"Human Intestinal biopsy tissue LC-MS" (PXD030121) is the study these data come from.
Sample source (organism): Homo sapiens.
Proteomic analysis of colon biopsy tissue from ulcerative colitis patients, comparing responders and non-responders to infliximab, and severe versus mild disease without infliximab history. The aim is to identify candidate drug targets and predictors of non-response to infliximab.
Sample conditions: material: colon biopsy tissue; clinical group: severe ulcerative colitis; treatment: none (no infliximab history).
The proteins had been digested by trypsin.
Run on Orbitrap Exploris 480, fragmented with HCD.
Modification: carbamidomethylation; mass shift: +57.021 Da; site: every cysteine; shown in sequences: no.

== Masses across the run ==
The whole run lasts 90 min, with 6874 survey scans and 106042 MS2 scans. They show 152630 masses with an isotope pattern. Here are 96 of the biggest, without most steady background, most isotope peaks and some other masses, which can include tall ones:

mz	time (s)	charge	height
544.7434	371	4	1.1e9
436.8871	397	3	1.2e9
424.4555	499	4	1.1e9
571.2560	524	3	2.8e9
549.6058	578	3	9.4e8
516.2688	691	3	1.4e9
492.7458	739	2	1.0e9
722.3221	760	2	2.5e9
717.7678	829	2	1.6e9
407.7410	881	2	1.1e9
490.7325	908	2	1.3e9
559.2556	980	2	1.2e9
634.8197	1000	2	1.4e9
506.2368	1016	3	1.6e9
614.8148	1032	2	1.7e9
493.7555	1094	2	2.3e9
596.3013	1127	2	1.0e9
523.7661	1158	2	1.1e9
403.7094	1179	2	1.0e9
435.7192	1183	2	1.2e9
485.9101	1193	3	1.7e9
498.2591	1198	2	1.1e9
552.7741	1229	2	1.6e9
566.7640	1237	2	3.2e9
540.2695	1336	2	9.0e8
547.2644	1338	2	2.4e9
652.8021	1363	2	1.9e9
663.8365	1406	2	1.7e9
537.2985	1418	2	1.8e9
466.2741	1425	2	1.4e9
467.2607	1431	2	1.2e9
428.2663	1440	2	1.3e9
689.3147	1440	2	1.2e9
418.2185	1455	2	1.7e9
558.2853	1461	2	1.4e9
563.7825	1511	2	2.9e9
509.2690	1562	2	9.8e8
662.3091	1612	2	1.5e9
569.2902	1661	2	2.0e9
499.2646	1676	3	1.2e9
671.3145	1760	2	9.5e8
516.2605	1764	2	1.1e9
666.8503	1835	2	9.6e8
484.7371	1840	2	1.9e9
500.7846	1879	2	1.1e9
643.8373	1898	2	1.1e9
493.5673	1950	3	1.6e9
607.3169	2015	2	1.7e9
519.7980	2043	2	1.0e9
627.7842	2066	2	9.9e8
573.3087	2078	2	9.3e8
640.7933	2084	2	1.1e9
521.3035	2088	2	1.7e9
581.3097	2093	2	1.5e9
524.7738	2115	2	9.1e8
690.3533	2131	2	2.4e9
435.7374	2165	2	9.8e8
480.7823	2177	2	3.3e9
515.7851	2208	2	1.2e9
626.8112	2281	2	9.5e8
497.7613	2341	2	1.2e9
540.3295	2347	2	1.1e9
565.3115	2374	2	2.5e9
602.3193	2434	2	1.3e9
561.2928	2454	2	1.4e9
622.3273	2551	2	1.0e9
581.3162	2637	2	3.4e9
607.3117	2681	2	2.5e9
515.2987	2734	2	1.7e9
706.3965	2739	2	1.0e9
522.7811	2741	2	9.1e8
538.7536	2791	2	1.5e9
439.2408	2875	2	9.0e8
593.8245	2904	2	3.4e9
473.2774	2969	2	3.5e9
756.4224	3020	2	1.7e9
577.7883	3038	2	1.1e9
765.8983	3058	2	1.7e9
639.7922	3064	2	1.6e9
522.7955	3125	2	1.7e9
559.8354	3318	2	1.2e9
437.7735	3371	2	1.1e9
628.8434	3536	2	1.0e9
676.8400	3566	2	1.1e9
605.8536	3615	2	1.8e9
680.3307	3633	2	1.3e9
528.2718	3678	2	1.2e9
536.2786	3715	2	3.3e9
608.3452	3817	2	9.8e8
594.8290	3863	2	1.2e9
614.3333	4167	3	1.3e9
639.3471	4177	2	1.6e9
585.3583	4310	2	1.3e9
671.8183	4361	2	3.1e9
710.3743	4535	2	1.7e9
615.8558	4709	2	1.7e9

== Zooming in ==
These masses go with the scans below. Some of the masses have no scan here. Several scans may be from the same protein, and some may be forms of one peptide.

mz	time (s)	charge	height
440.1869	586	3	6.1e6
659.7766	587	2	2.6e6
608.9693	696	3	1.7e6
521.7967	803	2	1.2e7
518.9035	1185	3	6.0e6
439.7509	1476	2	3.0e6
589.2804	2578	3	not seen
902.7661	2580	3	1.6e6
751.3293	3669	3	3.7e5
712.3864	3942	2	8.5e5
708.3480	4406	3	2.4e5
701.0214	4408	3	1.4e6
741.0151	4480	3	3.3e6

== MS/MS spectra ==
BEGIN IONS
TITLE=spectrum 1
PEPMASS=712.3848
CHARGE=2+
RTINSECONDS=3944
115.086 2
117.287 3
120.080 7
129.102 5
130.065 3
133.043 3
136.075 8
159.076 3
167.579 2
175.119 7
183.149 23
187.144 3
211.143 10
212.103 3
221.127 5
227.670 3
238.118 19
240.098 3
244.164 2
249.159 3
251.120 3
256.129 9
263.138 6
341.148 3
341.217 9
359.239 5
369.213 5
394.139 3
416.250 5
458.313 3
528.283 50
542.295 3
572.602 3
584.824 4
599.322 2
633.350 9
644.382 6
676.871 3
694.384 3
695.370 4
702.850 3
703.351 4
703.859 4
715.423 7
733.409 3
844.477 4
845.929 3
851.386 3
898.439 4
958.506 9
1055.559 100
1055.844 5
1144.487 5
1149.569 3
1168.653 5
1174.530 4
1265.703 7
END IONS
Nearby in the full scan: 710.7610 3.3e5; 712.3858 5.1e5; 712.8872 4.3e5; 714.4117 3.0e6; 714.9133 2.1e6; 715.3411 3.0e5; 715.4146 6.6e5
Leading candidate: ASPLPNEAWVALR
How sure: confident, 99%
Interpreted peaks:
* 159.076 = b2
* 175.119 = y1
* 183.149 = internal PL-CO
* 211.143 = internal PL
* 212.103 = internal PN
* 238.118 = b3-H2O
* 256.129 = b3
* 341.148 = internal PNE
* 341.217 = a4
* 359.239 = y3
* 369.213 = b4
* 458.313 = y4
* 528.283 = y9²⁺
* 584.824 = y10²⁺
* 633.350 = y11²⁺
* 644.382 = y5
* 676.871 = y12²⁺
* 715.423 = y6
* 844.477 = y7
* 958.506 = y8
* 1055.559 = y9
* 1168.653 = y10
* 1265.703 = y11

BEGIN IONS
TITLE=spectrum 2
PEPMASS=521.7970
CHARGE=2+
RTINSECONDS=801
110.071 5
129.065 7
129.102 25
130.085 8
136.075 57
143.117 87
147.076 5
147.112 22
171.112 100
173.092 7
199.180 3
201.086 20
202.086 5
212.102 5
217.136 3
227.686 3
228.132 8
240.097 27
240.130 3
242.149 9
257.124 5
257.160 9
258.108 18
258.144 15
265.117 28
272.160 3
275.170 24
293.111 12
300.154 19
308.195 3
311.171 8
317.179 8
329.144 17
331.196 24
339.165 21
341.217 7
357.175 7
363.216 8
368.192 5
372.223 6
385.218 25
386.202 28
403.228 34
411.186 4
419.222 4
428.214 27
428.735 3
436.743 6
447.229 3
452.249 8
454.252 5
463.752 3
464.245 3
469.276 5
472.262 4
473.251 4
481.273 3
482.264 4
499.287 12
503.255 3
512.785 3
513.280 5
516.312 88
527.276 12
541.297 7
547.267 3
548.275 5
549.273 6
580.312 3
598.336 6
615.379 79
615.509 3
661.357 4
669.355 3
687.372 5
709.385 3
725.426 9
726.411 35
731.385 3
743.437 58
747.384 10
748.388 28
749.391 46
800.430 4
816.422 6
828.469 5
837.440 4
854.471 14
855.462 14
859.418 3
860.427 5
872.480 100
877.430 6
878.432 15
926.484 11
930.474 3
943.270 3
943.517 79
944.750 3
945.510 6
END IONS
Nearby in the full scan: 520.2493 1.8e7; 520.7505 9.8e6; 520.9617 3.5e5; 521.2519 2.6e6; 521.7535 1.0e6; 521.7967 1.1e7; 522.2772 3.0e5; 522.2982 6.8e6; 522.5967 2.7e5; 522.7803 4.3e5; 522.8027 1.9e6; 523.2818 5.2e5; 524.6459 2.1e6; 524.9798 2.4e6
Leading candidate: VAEQVLQQK
How sure: confident, 99%
Interpreted peaks:
* 129.102 = y1-H2O
* 130.085 = y1-NH3
* 143.117 = a2
* 147.112 = y1
* 171.112 = b2
* 173.092 = internal AE-CO
* 201.086 = internal AE
* 228.132 = internal QV
* 240.097 = internal EQ-H2O
* 242.149 = internal LQ
* 257.124 = internal QQ
* 257.160 = y2-H2O
* 258.108 = internal EQ
* 258.144 = y2-NH3
* 272.160 = a3
* 275.170 = y2
* 300.154 = b3
* 308.195 = y5²⁺
* 329.144 = internal AEQ
* 339.165 = internal EQV-H2O
* 341.217 = internal QVL
* 357.175 = internal EQV
* 372.223 = y6²⁺
* 385.218 = y3-H2O
* 386.202 = y3-NH3
* 403.228 = y3
* 411.186 = b4-NH3
* 428.214 = b4
* 436.743 = y7²⁺
* 463.752 = y8-NH3²⁺
* 469.276 = internal QVLQ
* 472.262 = y8²⁺
* 499.287 = y4-NH3
* 513.280 = precursor-NH3²⁺
* 516.312 = y4
* 527.276 = b5
* 615.379 = y5
* 726.411 = y6-NH3
* 743.437 = y6
* 854.471 = y7-H2O
* 872.480 = y7
* 926.484 = y8-NH3
* 943.517 = y8

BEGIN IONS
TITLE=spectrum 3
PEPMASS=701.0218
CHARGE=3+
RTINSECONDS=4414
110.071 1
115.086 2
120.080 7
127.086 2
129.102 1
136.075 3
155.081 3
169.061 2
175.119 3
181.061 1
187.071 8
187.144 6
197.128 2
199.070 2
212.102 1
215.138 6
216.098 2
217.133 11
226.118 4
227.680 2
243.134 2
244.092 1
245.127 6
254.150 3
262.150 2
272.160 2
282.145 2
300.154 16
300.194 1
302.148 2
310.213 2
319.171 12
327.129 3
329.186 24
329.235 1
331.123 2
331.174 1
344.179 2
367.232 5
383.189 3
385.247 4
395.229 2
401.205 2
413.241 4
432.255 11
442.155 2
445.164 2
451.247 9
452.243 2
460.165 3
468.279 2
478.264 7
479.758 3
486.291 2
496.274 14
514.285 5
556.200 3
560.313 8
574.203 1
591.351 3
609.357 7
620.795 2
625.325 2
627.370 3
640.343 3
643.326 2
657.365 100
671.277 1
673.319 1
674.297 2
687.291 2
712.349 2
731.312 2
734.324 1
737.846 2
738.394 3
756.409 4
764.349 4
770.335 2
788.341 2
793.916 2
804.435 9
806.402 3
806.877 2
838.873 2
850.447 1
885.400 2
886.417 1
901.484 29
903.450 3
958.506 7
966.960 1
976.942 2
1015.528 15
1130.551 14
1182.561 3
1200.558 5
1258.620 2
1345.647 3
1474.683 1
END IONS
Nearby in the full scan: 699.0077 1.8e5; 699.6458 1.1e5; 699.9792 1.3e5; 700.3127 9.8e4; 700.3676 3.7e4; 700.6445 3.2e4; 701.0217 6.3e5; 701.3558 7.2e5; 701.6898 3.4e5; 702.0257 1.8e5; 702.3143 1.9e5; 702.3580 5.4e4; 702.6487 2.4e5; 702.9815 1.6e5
Leading candidate: EGIITIESQDGGPFPQLGSR
How sure: confident, 99%
Interpreted peaks:
* 120.080 = F immonium
* 127.086 = internal GP-CO
* 155.081 = internal GP
* 169.061 = b2-H2O
* 175.119 = y1
* 187.071 = b2
* 187.144 = internal IT-CO
* 197.128 = internal IT-H2O
* 212.102 = internal GGP
* 215.138 = internal IT
* 216.098 = internal SQ
* 226.118 = internal PQ
* 243.134 = internal IE
* 244.092 = internal QD
* 245.127 = y2-NH3
* 262.150 = y2
* 272.160 = a3
* 282.145 = b3-H2O
* 300.154 = b3
* 302.148 = y3-NH3
* 319.171 = y3
* 327.129 = internal DGGP
* 329.186 = y6²⁺
* 331.123 = internal SQD
* 344.179 = internal TIE
* 395.229 = b4-H2O
* 413.241 = b4
* 432.255 = y4
* 451.247 = y8²⁺
* 460.165 = internal ESQD
* 479.758 = y9²⁺
* 486.291 = a5
* 496.274 = b5-H2O
* 514.285 = b5
* 560.313 = y5
* 609.357 = b6-H2O
* 627.370 = b6
* 640.343 = y6-NH3
* 657.365 = y6
* 673.319 = y13²⁺
* 737.846 = y14²⁺
* 738.394 = b7-H2O
* 756.409 = b7
* 804.435 = y7
* 901.484 = y8
* 958.506 = y9
* 1015.528 = y10
* 1130.551 = y11
* 1182.561 = b12-H2O
* 1200.558 = b12
* 1258.620 = y12
* 1345.647 = y13
* 1474.683 = y14

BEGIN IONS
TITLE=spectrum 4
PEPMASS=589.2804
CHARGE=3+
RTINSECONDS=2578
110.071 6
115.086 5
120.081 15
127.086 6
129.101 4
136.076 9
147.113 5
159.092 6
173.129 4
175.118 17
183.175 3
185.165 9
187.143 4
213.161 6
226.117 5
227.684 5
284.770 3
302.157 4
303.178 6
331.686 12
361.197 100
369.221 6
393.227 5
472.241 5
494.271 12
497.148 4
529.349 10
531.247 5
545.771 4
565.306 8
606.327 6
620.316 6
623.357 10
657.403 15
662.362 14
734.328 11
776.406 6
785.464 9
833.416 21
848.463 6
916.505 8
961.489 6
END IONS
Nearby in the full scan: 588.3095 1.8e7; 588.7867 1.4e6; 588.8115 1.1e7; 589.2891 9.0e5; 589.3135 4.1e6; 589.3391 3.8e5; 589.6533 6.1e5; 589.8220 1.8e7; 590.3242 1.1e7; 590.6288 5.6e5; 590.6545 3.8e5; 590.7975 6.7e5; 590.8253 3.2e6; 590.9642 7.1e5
Leading candidate: LVTCEMAQGGGPATAFR
How sure: confident, 99%
Interpreted peaks:
* 120.081 = F immonium
* 175.118 = y1
* 185.165 = a2
* 213.161 = b2
* 226.117 = internal GPA
* 331.686 = y6²⁺
* 393.227 = y3
* 472.241 = y10-H2O²⁺
* 494.271 = y4
* 565.306 = y5
* 662.362 = y6
* 734.328 = b6
* 776.406 = y8
* 833.416 = y9
* 961.489 = y10

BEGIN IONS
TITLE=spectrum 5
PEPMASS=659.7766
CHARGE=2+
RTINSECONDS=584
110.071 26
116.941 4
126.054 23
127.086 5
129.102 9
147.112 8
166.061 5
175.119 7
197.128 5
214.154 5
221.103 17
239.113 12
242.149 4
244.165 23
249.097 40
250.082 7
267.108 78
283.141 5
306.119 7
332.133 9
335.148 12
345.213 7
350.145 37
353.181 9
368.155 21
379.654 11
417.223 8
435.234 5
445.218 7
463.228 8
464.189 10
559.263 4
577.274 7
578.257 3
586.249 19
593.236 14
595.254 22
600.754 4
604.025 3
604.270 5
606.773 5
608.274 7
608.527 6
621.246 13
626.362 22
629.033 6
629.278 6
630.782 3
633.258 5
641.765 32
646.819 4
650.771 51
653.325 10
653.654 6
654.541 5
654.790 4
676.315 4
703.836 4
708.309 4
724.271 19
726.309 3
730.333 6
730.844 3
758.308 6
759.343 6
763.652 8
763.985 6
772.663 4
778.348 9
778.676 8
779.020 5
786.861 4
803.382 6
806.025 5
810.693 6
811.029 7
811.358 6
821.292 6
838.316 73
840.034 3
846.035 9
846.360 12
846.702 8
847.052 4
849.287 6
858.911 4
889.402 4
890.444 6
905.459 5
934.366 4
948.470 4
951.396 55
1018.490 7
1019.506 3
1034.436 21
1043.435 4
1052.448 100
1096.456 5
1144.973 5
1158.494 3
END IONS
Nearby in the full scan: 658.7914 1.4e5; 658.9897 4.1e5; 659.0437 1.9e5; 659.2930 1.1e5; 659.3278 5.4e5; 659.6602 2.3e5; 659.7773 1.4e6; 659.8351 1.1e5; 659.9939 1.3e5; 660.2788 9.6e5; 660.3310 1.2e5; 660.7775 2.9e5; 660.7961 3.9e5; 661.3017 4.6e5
Leading candidate: EHTINMEECR
How sure: confident, 99%
Interpreted peaks:
* 110.071 = H immonium
* 175.119 = y1
* 239.113 = a2
* 249.097 = b2-H2O
* 267.108 = b2
* 335.148 = y2
* 350.145 = b3-H2O
* 368.155 = b3
* 463.228 = b4-H2O
* 464.189 = y3
* 577.274 = b5-H2O
* 578.257 = b5-NH3
* 586.249 = y9-H2O²⁺
* 593.236 = y4
* 595.254 = y9²⁺
* 650.771 = precursor-H2O²⁺
* 708.309 = b6-H2O
* 724.271 = y5
* 821.292 = y6-NH3
* 838.316 = y6
* 934.366 = y7-NH3
* 951.396 = y7
* 1034.436 = y8-H2O
* 1052.448 = y8

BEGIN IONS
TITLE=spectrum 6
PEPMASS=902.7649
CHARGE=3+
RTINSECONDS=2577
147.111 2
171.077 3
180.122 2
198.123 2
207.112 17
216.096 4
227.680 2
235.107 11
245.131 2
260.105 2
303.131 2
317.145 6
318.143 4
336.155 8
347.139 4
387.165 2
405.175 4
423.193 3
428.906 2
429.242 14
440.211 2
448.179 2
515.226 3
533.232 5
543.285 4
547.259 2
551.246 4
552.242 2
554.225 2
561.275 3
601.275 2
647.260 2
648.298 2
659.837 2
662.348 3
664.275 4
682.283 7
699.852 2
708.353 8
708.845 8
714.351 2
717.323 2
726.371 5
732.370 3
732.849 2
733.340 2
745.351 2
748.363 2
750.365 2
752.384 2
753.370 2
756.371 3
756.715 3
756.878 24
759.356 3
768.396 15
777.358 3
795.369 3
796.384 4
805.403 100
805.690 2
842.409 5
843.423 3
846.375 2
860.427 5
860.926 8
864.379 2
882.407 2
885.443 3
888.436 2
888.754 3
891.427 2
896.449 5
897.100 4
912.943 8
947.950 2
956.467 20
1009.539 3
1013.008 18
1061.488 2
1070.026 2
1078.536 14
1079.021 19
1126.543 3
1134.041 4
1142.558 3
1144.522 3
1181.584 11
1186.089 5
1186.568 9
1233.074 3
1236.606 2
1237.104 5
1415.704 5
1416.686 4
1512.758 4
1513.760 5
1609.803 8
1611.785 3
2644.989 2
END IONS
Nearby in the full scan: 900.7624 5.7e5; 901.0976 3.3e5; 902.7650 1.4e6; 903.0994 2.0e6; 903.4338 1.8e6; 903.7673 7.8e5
Leading candidate: SFTSQMLSSQPPPHGDLGAPQNPNAK
How sure: confident, 99%
Interpreted peaks:
* 147.111 = y1
* 207.112 = a2
* 216.096 = internal SQ
* 235.107 = b2
* 245.131 = internal ML
* 260.105 = internal QM
* 303.131 = internal SSQ
* 317.145 = internal TSQ
* 318.143 = b3-H2O
* 336.155 = b3
* 347.139 = internal SQM
* 405.175 = b4-H2O
* 423.193 = b4
* 429.242 = y4
* 440.211 = y9-NH3²⁺
* 533.232 = b5-H2O
* 543.285 = y5
* 551.246 = b5
* 601.275 = internal PPPHGD
* 659.837 = y13²⁺
* 664.275 = b6-H2O
* 682.283 = b6
* 699.852 = y14-NH3²⁺
* 708.353 = y14²⁺
* 748.363 = y15-NH3²⁺
* 756.878 = y15²⁺
* 768.396 = y7
* 777.358 = b7-H2O
* 795.369 = b7
* 805.403 = y16²⁺
* 860.427 = y17-H2O²⁺
* 860.926 = y17-NH3²⁺
* 864.379 = b8-H2O
* 882.407 = b8
* 896.449 = y9
* 897.100 = precursor-NH3³⁺
* 912.943 = y18²⁺
* 947.950 = y19-NH3²⁺
* 956.467 = y19²⁺
* 1009.539 = y10
* 1013.008 = y20²⁺
* 1070.026 = y21-NH3²⁺
* 1078.536 = y21²⁺
* 1134.041 = y22-NH3²⁺
* 1142.558 = y22²⁺
* 1181.584 = y12
* 1186.089 = y23²⁺
* 1236.606 = y24²⁺
* 1237.104 = y24²⁺ isotope
* 1415.704 = y14
* 1512.758 = y15
* 1513.760 = y15 isotope
* 1609.803 = y16

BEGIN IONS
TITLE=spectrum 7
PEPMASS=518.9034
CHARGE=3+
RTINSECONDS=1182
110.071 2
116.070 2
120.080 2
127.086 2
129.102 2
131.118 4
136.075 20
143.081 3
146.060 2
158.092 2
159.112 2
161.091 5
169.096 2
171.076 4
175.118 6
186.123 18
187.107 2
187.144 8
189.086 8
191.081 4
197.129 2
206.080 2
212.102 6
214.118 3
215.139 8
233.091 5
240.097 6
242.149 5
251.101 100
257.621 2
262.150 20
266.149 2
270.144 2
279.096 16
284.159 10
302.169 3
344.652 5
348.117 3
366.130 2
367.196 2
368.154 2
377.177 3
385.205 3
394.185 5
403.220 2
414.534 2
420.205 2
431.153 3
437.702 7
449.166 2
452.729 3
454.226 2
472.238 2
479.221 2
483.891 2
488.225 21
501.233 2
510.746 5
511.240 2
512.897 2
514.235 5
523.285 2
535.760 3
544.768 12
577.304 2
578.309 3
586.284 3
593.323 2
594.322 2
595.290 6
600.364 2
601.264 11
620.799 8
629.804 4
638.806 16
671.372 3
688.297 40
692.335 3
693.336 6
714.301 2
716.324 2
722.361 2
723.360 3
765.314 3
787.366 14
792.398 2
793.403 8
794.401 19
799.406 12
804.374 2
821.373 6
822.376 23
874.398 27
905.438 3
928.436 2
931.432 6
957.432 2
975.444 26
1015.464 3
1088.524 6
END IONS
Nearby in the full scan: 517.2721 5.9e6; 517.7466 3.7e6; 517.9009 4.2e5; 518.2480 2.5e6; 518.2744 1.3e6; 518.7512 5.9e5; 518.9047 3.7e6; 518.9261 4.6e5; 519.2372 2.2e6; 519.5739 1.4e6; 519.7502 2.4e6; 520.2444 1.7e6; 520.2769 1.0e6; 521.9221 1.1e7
Leading candidate: DYSTLTSVSSHDSR
How sure: confident, 99%
Interpreted peaks:
* 110.071 = H immonium
* 136.075 = Y immonium
* 158.092 = y1-NH3
* 159.112 = internal SV-CO
* 161.091 = internal ST-CO
* 169.096 = internal SV-H2O
* 171.076 = internal ST-H2O
* 175.118 = y1
* 187.107 = internal SV
* 187.144 = internal TL-CO
* 189.086 = internal ST
* 197.129 = internal TL-H2O
* 215.139 = internal TL
* 251.101 = a2
* 257.621 = y4²⁺
* 262.150 = y2
* 279.096 = b2
* 284.159 = internal STL-H2O
* 302.169 = internal STL
* 344.652 = y6²⁺
* 348.117 = b3-H2O
* 366.130 = b3
* 377.177 = y3
* 394.185 = y7²⁺
* 403.220 = internal STLT
* 437.702 = y8²⁺
* 449.166 = b4-H2O
* 479.221 = y9-H2O²⁺
* 488.225 = y9²⁺
* 512.897 = precursor-H2O³⁺
* 514.235 = y4
* 535.760 = y10-H2O²⁺
* 544.768 = y10²⁺
* 586.284 = y11-H2O²⁺
* 595.290 = y11²⁺
* 601.264 = y5
* 629.804 = y12-H2O²⁺
* 638.806 = y12²⁺
* 688.297 = y6
* 787.366 = y7
* 874.398 = y8
* 957.432 = y9-H2O
* 975.444 = y9
* 1088.524 = y10

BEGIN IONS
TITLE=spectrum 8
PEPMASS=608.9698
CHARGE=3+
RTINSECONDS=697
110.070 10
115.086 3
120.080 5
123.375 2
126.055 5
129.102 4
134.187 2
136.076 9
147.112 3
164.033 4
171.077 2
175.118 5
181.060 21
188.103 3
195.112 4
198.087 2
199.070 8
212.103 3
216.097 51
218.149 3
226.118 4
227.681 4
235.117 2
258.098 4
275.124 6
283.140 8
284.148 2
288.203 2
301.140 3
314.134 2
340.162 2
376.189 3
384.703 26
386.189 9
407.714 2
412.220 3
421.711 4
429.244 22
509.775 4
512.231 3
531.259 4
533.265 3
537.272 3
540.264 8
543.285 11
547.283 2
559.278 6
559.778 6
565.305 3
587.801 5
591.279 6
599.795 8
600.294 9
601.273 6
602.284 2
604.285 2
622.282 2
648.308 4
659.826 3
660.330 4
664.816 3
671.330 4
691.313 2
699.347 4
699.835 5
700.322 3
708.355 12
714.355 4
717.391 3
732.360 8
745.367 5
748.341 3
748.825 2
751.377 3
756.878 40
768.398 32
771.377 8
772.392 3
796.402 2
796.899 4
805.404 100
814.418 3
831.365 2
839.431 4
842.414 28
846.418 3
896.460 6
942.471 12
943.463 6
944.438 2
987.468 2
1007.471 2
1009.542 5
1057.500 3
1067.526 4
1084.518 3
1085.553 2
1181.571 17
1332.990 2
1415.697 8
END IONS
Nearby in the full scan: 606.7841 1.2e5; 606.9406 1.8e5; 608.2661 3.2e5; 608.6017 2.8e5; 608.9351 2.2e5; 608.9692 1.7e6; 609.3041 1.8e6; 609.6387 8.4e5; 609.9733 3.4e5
Relative to scan 6, this peptide measures about 881.39 Da lighter. Shared peaks include that scan's y7, y9, y10, y13²⁺, y14, y14²⁺, y15²⁺ and y16²⁺.
Leading candidate: SQPPPHGDLGAPQNPNAK
How sure: confident, 99%
Interpreted peaks:
* 110.070 = H immonium
* 129.102 = y1-H2O
* 147.112 = y1
* 188.103 = a2
* 195.112 = internal PP
* 198.087 = b2-H2O
* 199.070 = b2-NH3
* 212.103 = internal NP
* 216.097 = b2
* 218.149 = y2
* 226.118 = internal QP
* 235.117 = internal PH
* 283.140 = internal PNA
* 340.162 = internal PQN
* 376.189 = y7-NH3²⁺
* 384.703 = y7²⁺
* 412.220 = y4-NH3
* 429.244 = y4
* 537.272 = y16³⁺
* 543.285 = y5
* 601.273 = internal PPPHGD
* 659.826 = y13²⁺
* 660.330 = y13²⁺ isotope
* 699.347 = y14-H2O²⁺
* 699.835 = y14-NH3²⁺
* 708.355 = y14²⁺
* 751.377 = y7-NH3
* 756.878 = y15²⁺
* 768.398 = y7
* 796.402 = y16-H2O²⁺
* 796.899 = y16-NH3²⁺
* 805.404 = y16²⁺
* 839.431 = y8
* 896.460 = y9
* 1009.542 = y10
* 1057.500 = b11
* 1415.697 = y14

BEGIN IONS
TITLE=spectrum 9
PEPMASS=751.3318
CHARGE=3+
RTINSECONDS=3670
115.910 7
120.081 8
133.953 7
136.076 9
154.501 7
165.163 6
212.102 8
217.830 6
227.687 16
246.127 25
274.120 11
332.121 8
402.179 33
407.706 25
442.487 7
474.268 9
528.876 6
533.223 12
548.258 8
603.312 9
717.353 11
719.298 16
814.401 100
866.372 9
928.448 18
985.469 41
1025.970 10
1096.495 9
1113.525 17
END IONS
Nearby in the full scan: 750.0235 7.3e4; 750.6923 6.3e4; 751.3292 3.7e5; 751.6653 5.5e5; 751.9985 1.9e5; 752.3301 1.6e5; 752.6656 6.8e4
Leading candidate: CIQMWFDSAQGNPNEEVAR
How sure: confident, 99%
Interpreted peaks:
* 120.081 = F immonium
* 212.102 = internal NP
* 246.127 = a2
* 274.120 = b2
* 402.179 = b3
* 407.706 = y7²⁺
* 474.268 = y4
* 533.223 = b4
* 548.258 = y10-H2O²⁺
* 603.312 = y5
* 717.353 = y6
* 719.298 = b5
* 814.401 = y7
* 866.372 = b6
* 928.448 = y8
* 985.469 = y9
* 1096.495 = y10-NH3
* 1113.525 = y10

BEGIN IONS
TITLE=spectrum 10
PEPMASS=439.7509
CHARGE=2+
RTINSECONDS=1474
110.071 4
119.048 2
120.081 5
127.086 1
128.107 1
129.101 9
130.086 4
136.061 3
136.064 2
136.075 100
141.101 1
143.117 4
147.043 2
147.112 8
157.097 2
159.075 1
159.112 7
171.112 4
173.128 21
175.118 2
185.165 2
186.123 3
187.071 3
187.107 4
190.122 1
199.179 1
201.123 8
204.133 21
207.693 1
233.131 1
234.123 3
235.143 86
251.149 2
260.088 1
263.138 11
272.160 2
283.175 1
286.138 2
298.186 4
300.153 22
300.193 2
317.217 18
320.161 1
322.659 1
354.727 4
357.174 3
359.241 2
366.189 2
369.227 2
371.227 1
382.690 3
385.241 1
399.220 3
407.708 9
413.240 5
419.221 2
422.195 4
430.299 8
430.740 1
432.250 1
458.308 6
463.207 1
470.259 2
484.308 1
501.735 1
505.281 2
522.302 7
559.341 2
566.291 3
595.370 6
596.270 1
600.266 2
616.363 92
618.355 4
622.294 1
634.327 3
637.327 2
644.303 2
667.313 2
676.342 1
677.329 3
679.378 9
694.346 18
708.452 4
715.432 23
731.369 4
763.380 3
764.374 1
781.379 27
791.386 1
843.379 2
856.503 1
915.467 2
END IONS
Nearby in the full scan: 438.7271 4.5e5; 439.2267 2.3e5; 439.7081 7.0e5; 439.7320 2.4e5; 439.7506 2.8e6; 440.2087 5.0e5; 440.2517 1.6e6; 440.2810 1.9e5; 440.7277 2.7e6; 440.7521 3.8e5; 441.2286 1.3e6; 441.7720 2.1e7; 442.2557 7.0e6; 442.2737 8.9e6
Leading candidate: YVGEIIGK
How sure: confident, 99%
Interpreted peaks:
* 129.101 = y1-H2O
* 130.086 = y1-NH3
* 136.075 = Y immonium
* 143.117 = internal IG-CO
* 147.112 = y1
* 157.097 = internal VG
* 159.075 = internal GE-CO
* 171.112 = internal IG
* 186.123 = y2-H2O
* 187.071 = internal GE
* 187.107 = y2-NH3
* 204.133 = y2
* 235.143 = a2
* 263.138 = b2
* 286.138 = internal VGE
* 300.153 = internal GEI
* 300.193 = y3-NH3
* 317.217 = y3
* 320.161 = b3
* 399.220 = internal VGEI
* 413.240 = internal GEII
* 430.299 = y4
* 559.341 = y5
* 616.363 = y6
* 715.432 = y7

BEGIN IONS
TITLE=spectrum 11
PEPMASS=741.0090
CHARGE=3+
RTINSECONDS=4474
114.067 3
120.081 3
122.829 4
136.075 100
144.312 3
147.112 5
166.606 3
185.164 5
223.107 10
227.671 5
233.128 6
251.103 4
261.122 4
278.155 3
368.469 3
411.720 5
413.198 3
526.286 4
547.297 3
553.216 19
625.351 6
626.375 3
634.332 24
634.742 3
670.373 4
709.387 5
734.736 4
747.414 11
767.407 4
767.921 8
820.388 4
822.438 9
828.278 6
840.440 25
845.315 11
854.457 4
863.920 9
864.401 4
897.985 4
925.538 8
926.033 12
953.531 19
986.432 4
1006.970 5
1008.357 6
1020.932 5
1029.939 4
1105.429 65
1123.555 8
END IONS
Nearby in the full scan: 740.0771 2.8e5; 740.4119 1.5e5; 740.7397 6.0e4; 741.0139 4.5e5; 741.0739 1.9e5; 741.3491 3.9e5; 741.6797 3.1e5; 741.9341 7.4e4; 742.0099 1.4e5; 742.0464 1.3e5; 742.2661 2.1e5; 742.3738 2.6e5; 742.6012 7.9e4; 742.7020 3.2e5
Leading candidate: VPSVELTNLYPYCDYEMK
How sure: fairly confident, 90%
Interpreted peaks:
* 136.075 = Y immonium
* 147.112 = y1
* 261.122 = y2-NH3
* 278.155 = y2
* 413.198 = internal PSVE
* 526.286 = internal PSVEL
* 553.216 = y8²⁺
* 625.351 = b6
* 634.742 = y9²⁺
* 822.438 = b8-H2O
* 828.278 = y6-NH3
* 840.440 = b8
* 845.315 = y6
* 953.531 = b9
* 1105.429 = y8

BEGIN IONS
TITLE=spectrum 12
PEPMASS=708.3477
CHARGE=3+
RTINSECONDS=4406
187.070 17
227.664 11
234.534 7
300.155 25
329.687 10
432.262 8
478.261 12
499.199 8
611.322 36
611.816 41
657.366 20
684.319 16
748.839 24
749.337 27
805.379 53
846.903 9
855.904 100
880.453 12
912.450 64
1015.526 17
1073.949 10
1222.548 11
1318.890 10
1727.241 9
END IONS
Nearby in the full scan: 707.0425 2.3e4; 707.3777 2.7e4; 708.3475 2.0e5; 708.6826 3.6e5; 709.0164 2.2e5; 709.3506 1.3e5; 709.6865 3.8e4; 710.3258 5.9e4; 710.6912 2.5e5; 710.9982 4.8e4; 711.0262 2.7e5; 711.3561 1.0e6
Against scan 3, this peptide measures about 21.98 Da heavier. Recurring here: scan 3's b2, b3, y6 and y10. Moved by the same mass, divided by the ion's charge: that scan's b12 to 1222.548, y13²⁺ to 684.319, y14²⁺ to 748.839.
Leading candidate: EGIITIESQDGGPFPQLGSR with a sodium ion in place of a proton (+21.982 Da); the site is not settled
How sure: fairly confident, 90%
Interpreted peaks:
* 187.070 = b2
* 300.155 = b3
* 657.366 = y6
* 684.319 = y13²⁺
* 748.839 = y14²⁺
* 749.337 = y14²⁺ isotope
* 805.379 = y15²⁺
* 846.903 = y16-H2O²⁺
* 855.904 = y16²⁺
* 912.450 = y17²⁺
* 1015.526 = y10
* 1222.548 = b12

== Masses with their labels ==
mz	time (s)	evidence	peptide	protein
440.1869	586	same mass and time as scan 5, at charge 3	EHTINMEECR	IFI35
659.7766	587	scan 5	EHTINMEECR	IFI35
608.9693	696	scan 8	SQPPPHGDLGAPQNPNAK	ITGB4
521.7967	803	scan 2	VAEQVLQQK	IFI35
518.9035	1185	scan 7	DYSTLTSVSSHDSR	ITGB4
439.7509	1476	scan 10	YVGEIIGK	ATP5MG
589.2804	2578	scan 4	LVTCEMAQGGGPATAFR	ITGB4
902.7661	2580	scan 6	SFTSQMLSSQPPPHGDLGAPQNPNAK	ITGB4
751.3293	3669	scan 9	CIQMWFDSAQGNPNEEVAR	FOLR2
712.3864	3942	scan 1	ASPLPNEAWVALR	FBXL8
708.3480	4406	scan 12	EGIITIESQDGGPFPQLGSR and a sodium ion in place of a proton (+21.982 Da), position not fixed by the fragments	ITGB4
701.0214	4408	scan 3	EGIITIESQDGGPFPQLGSR	ITGB4
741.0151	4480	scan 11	VPSVELTNLYPYCDYEMK	ITGB4

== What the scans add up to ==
- Scans 2 and 5: 2 peptides of Interferon-induced 35 kDa protein (IFI35, P80217). These scans cover residues 90-108 of its 286 residues.
- Scans 3, 4, 6, 7, 8, 11 and 12: 6 peptides of Integrin beta-4 (ITGB4, P16144). These scans cover residues 1111-1136, 1178-1195, 1509-1522, 1675-1691 and 1729-1748 of its 1822 residues.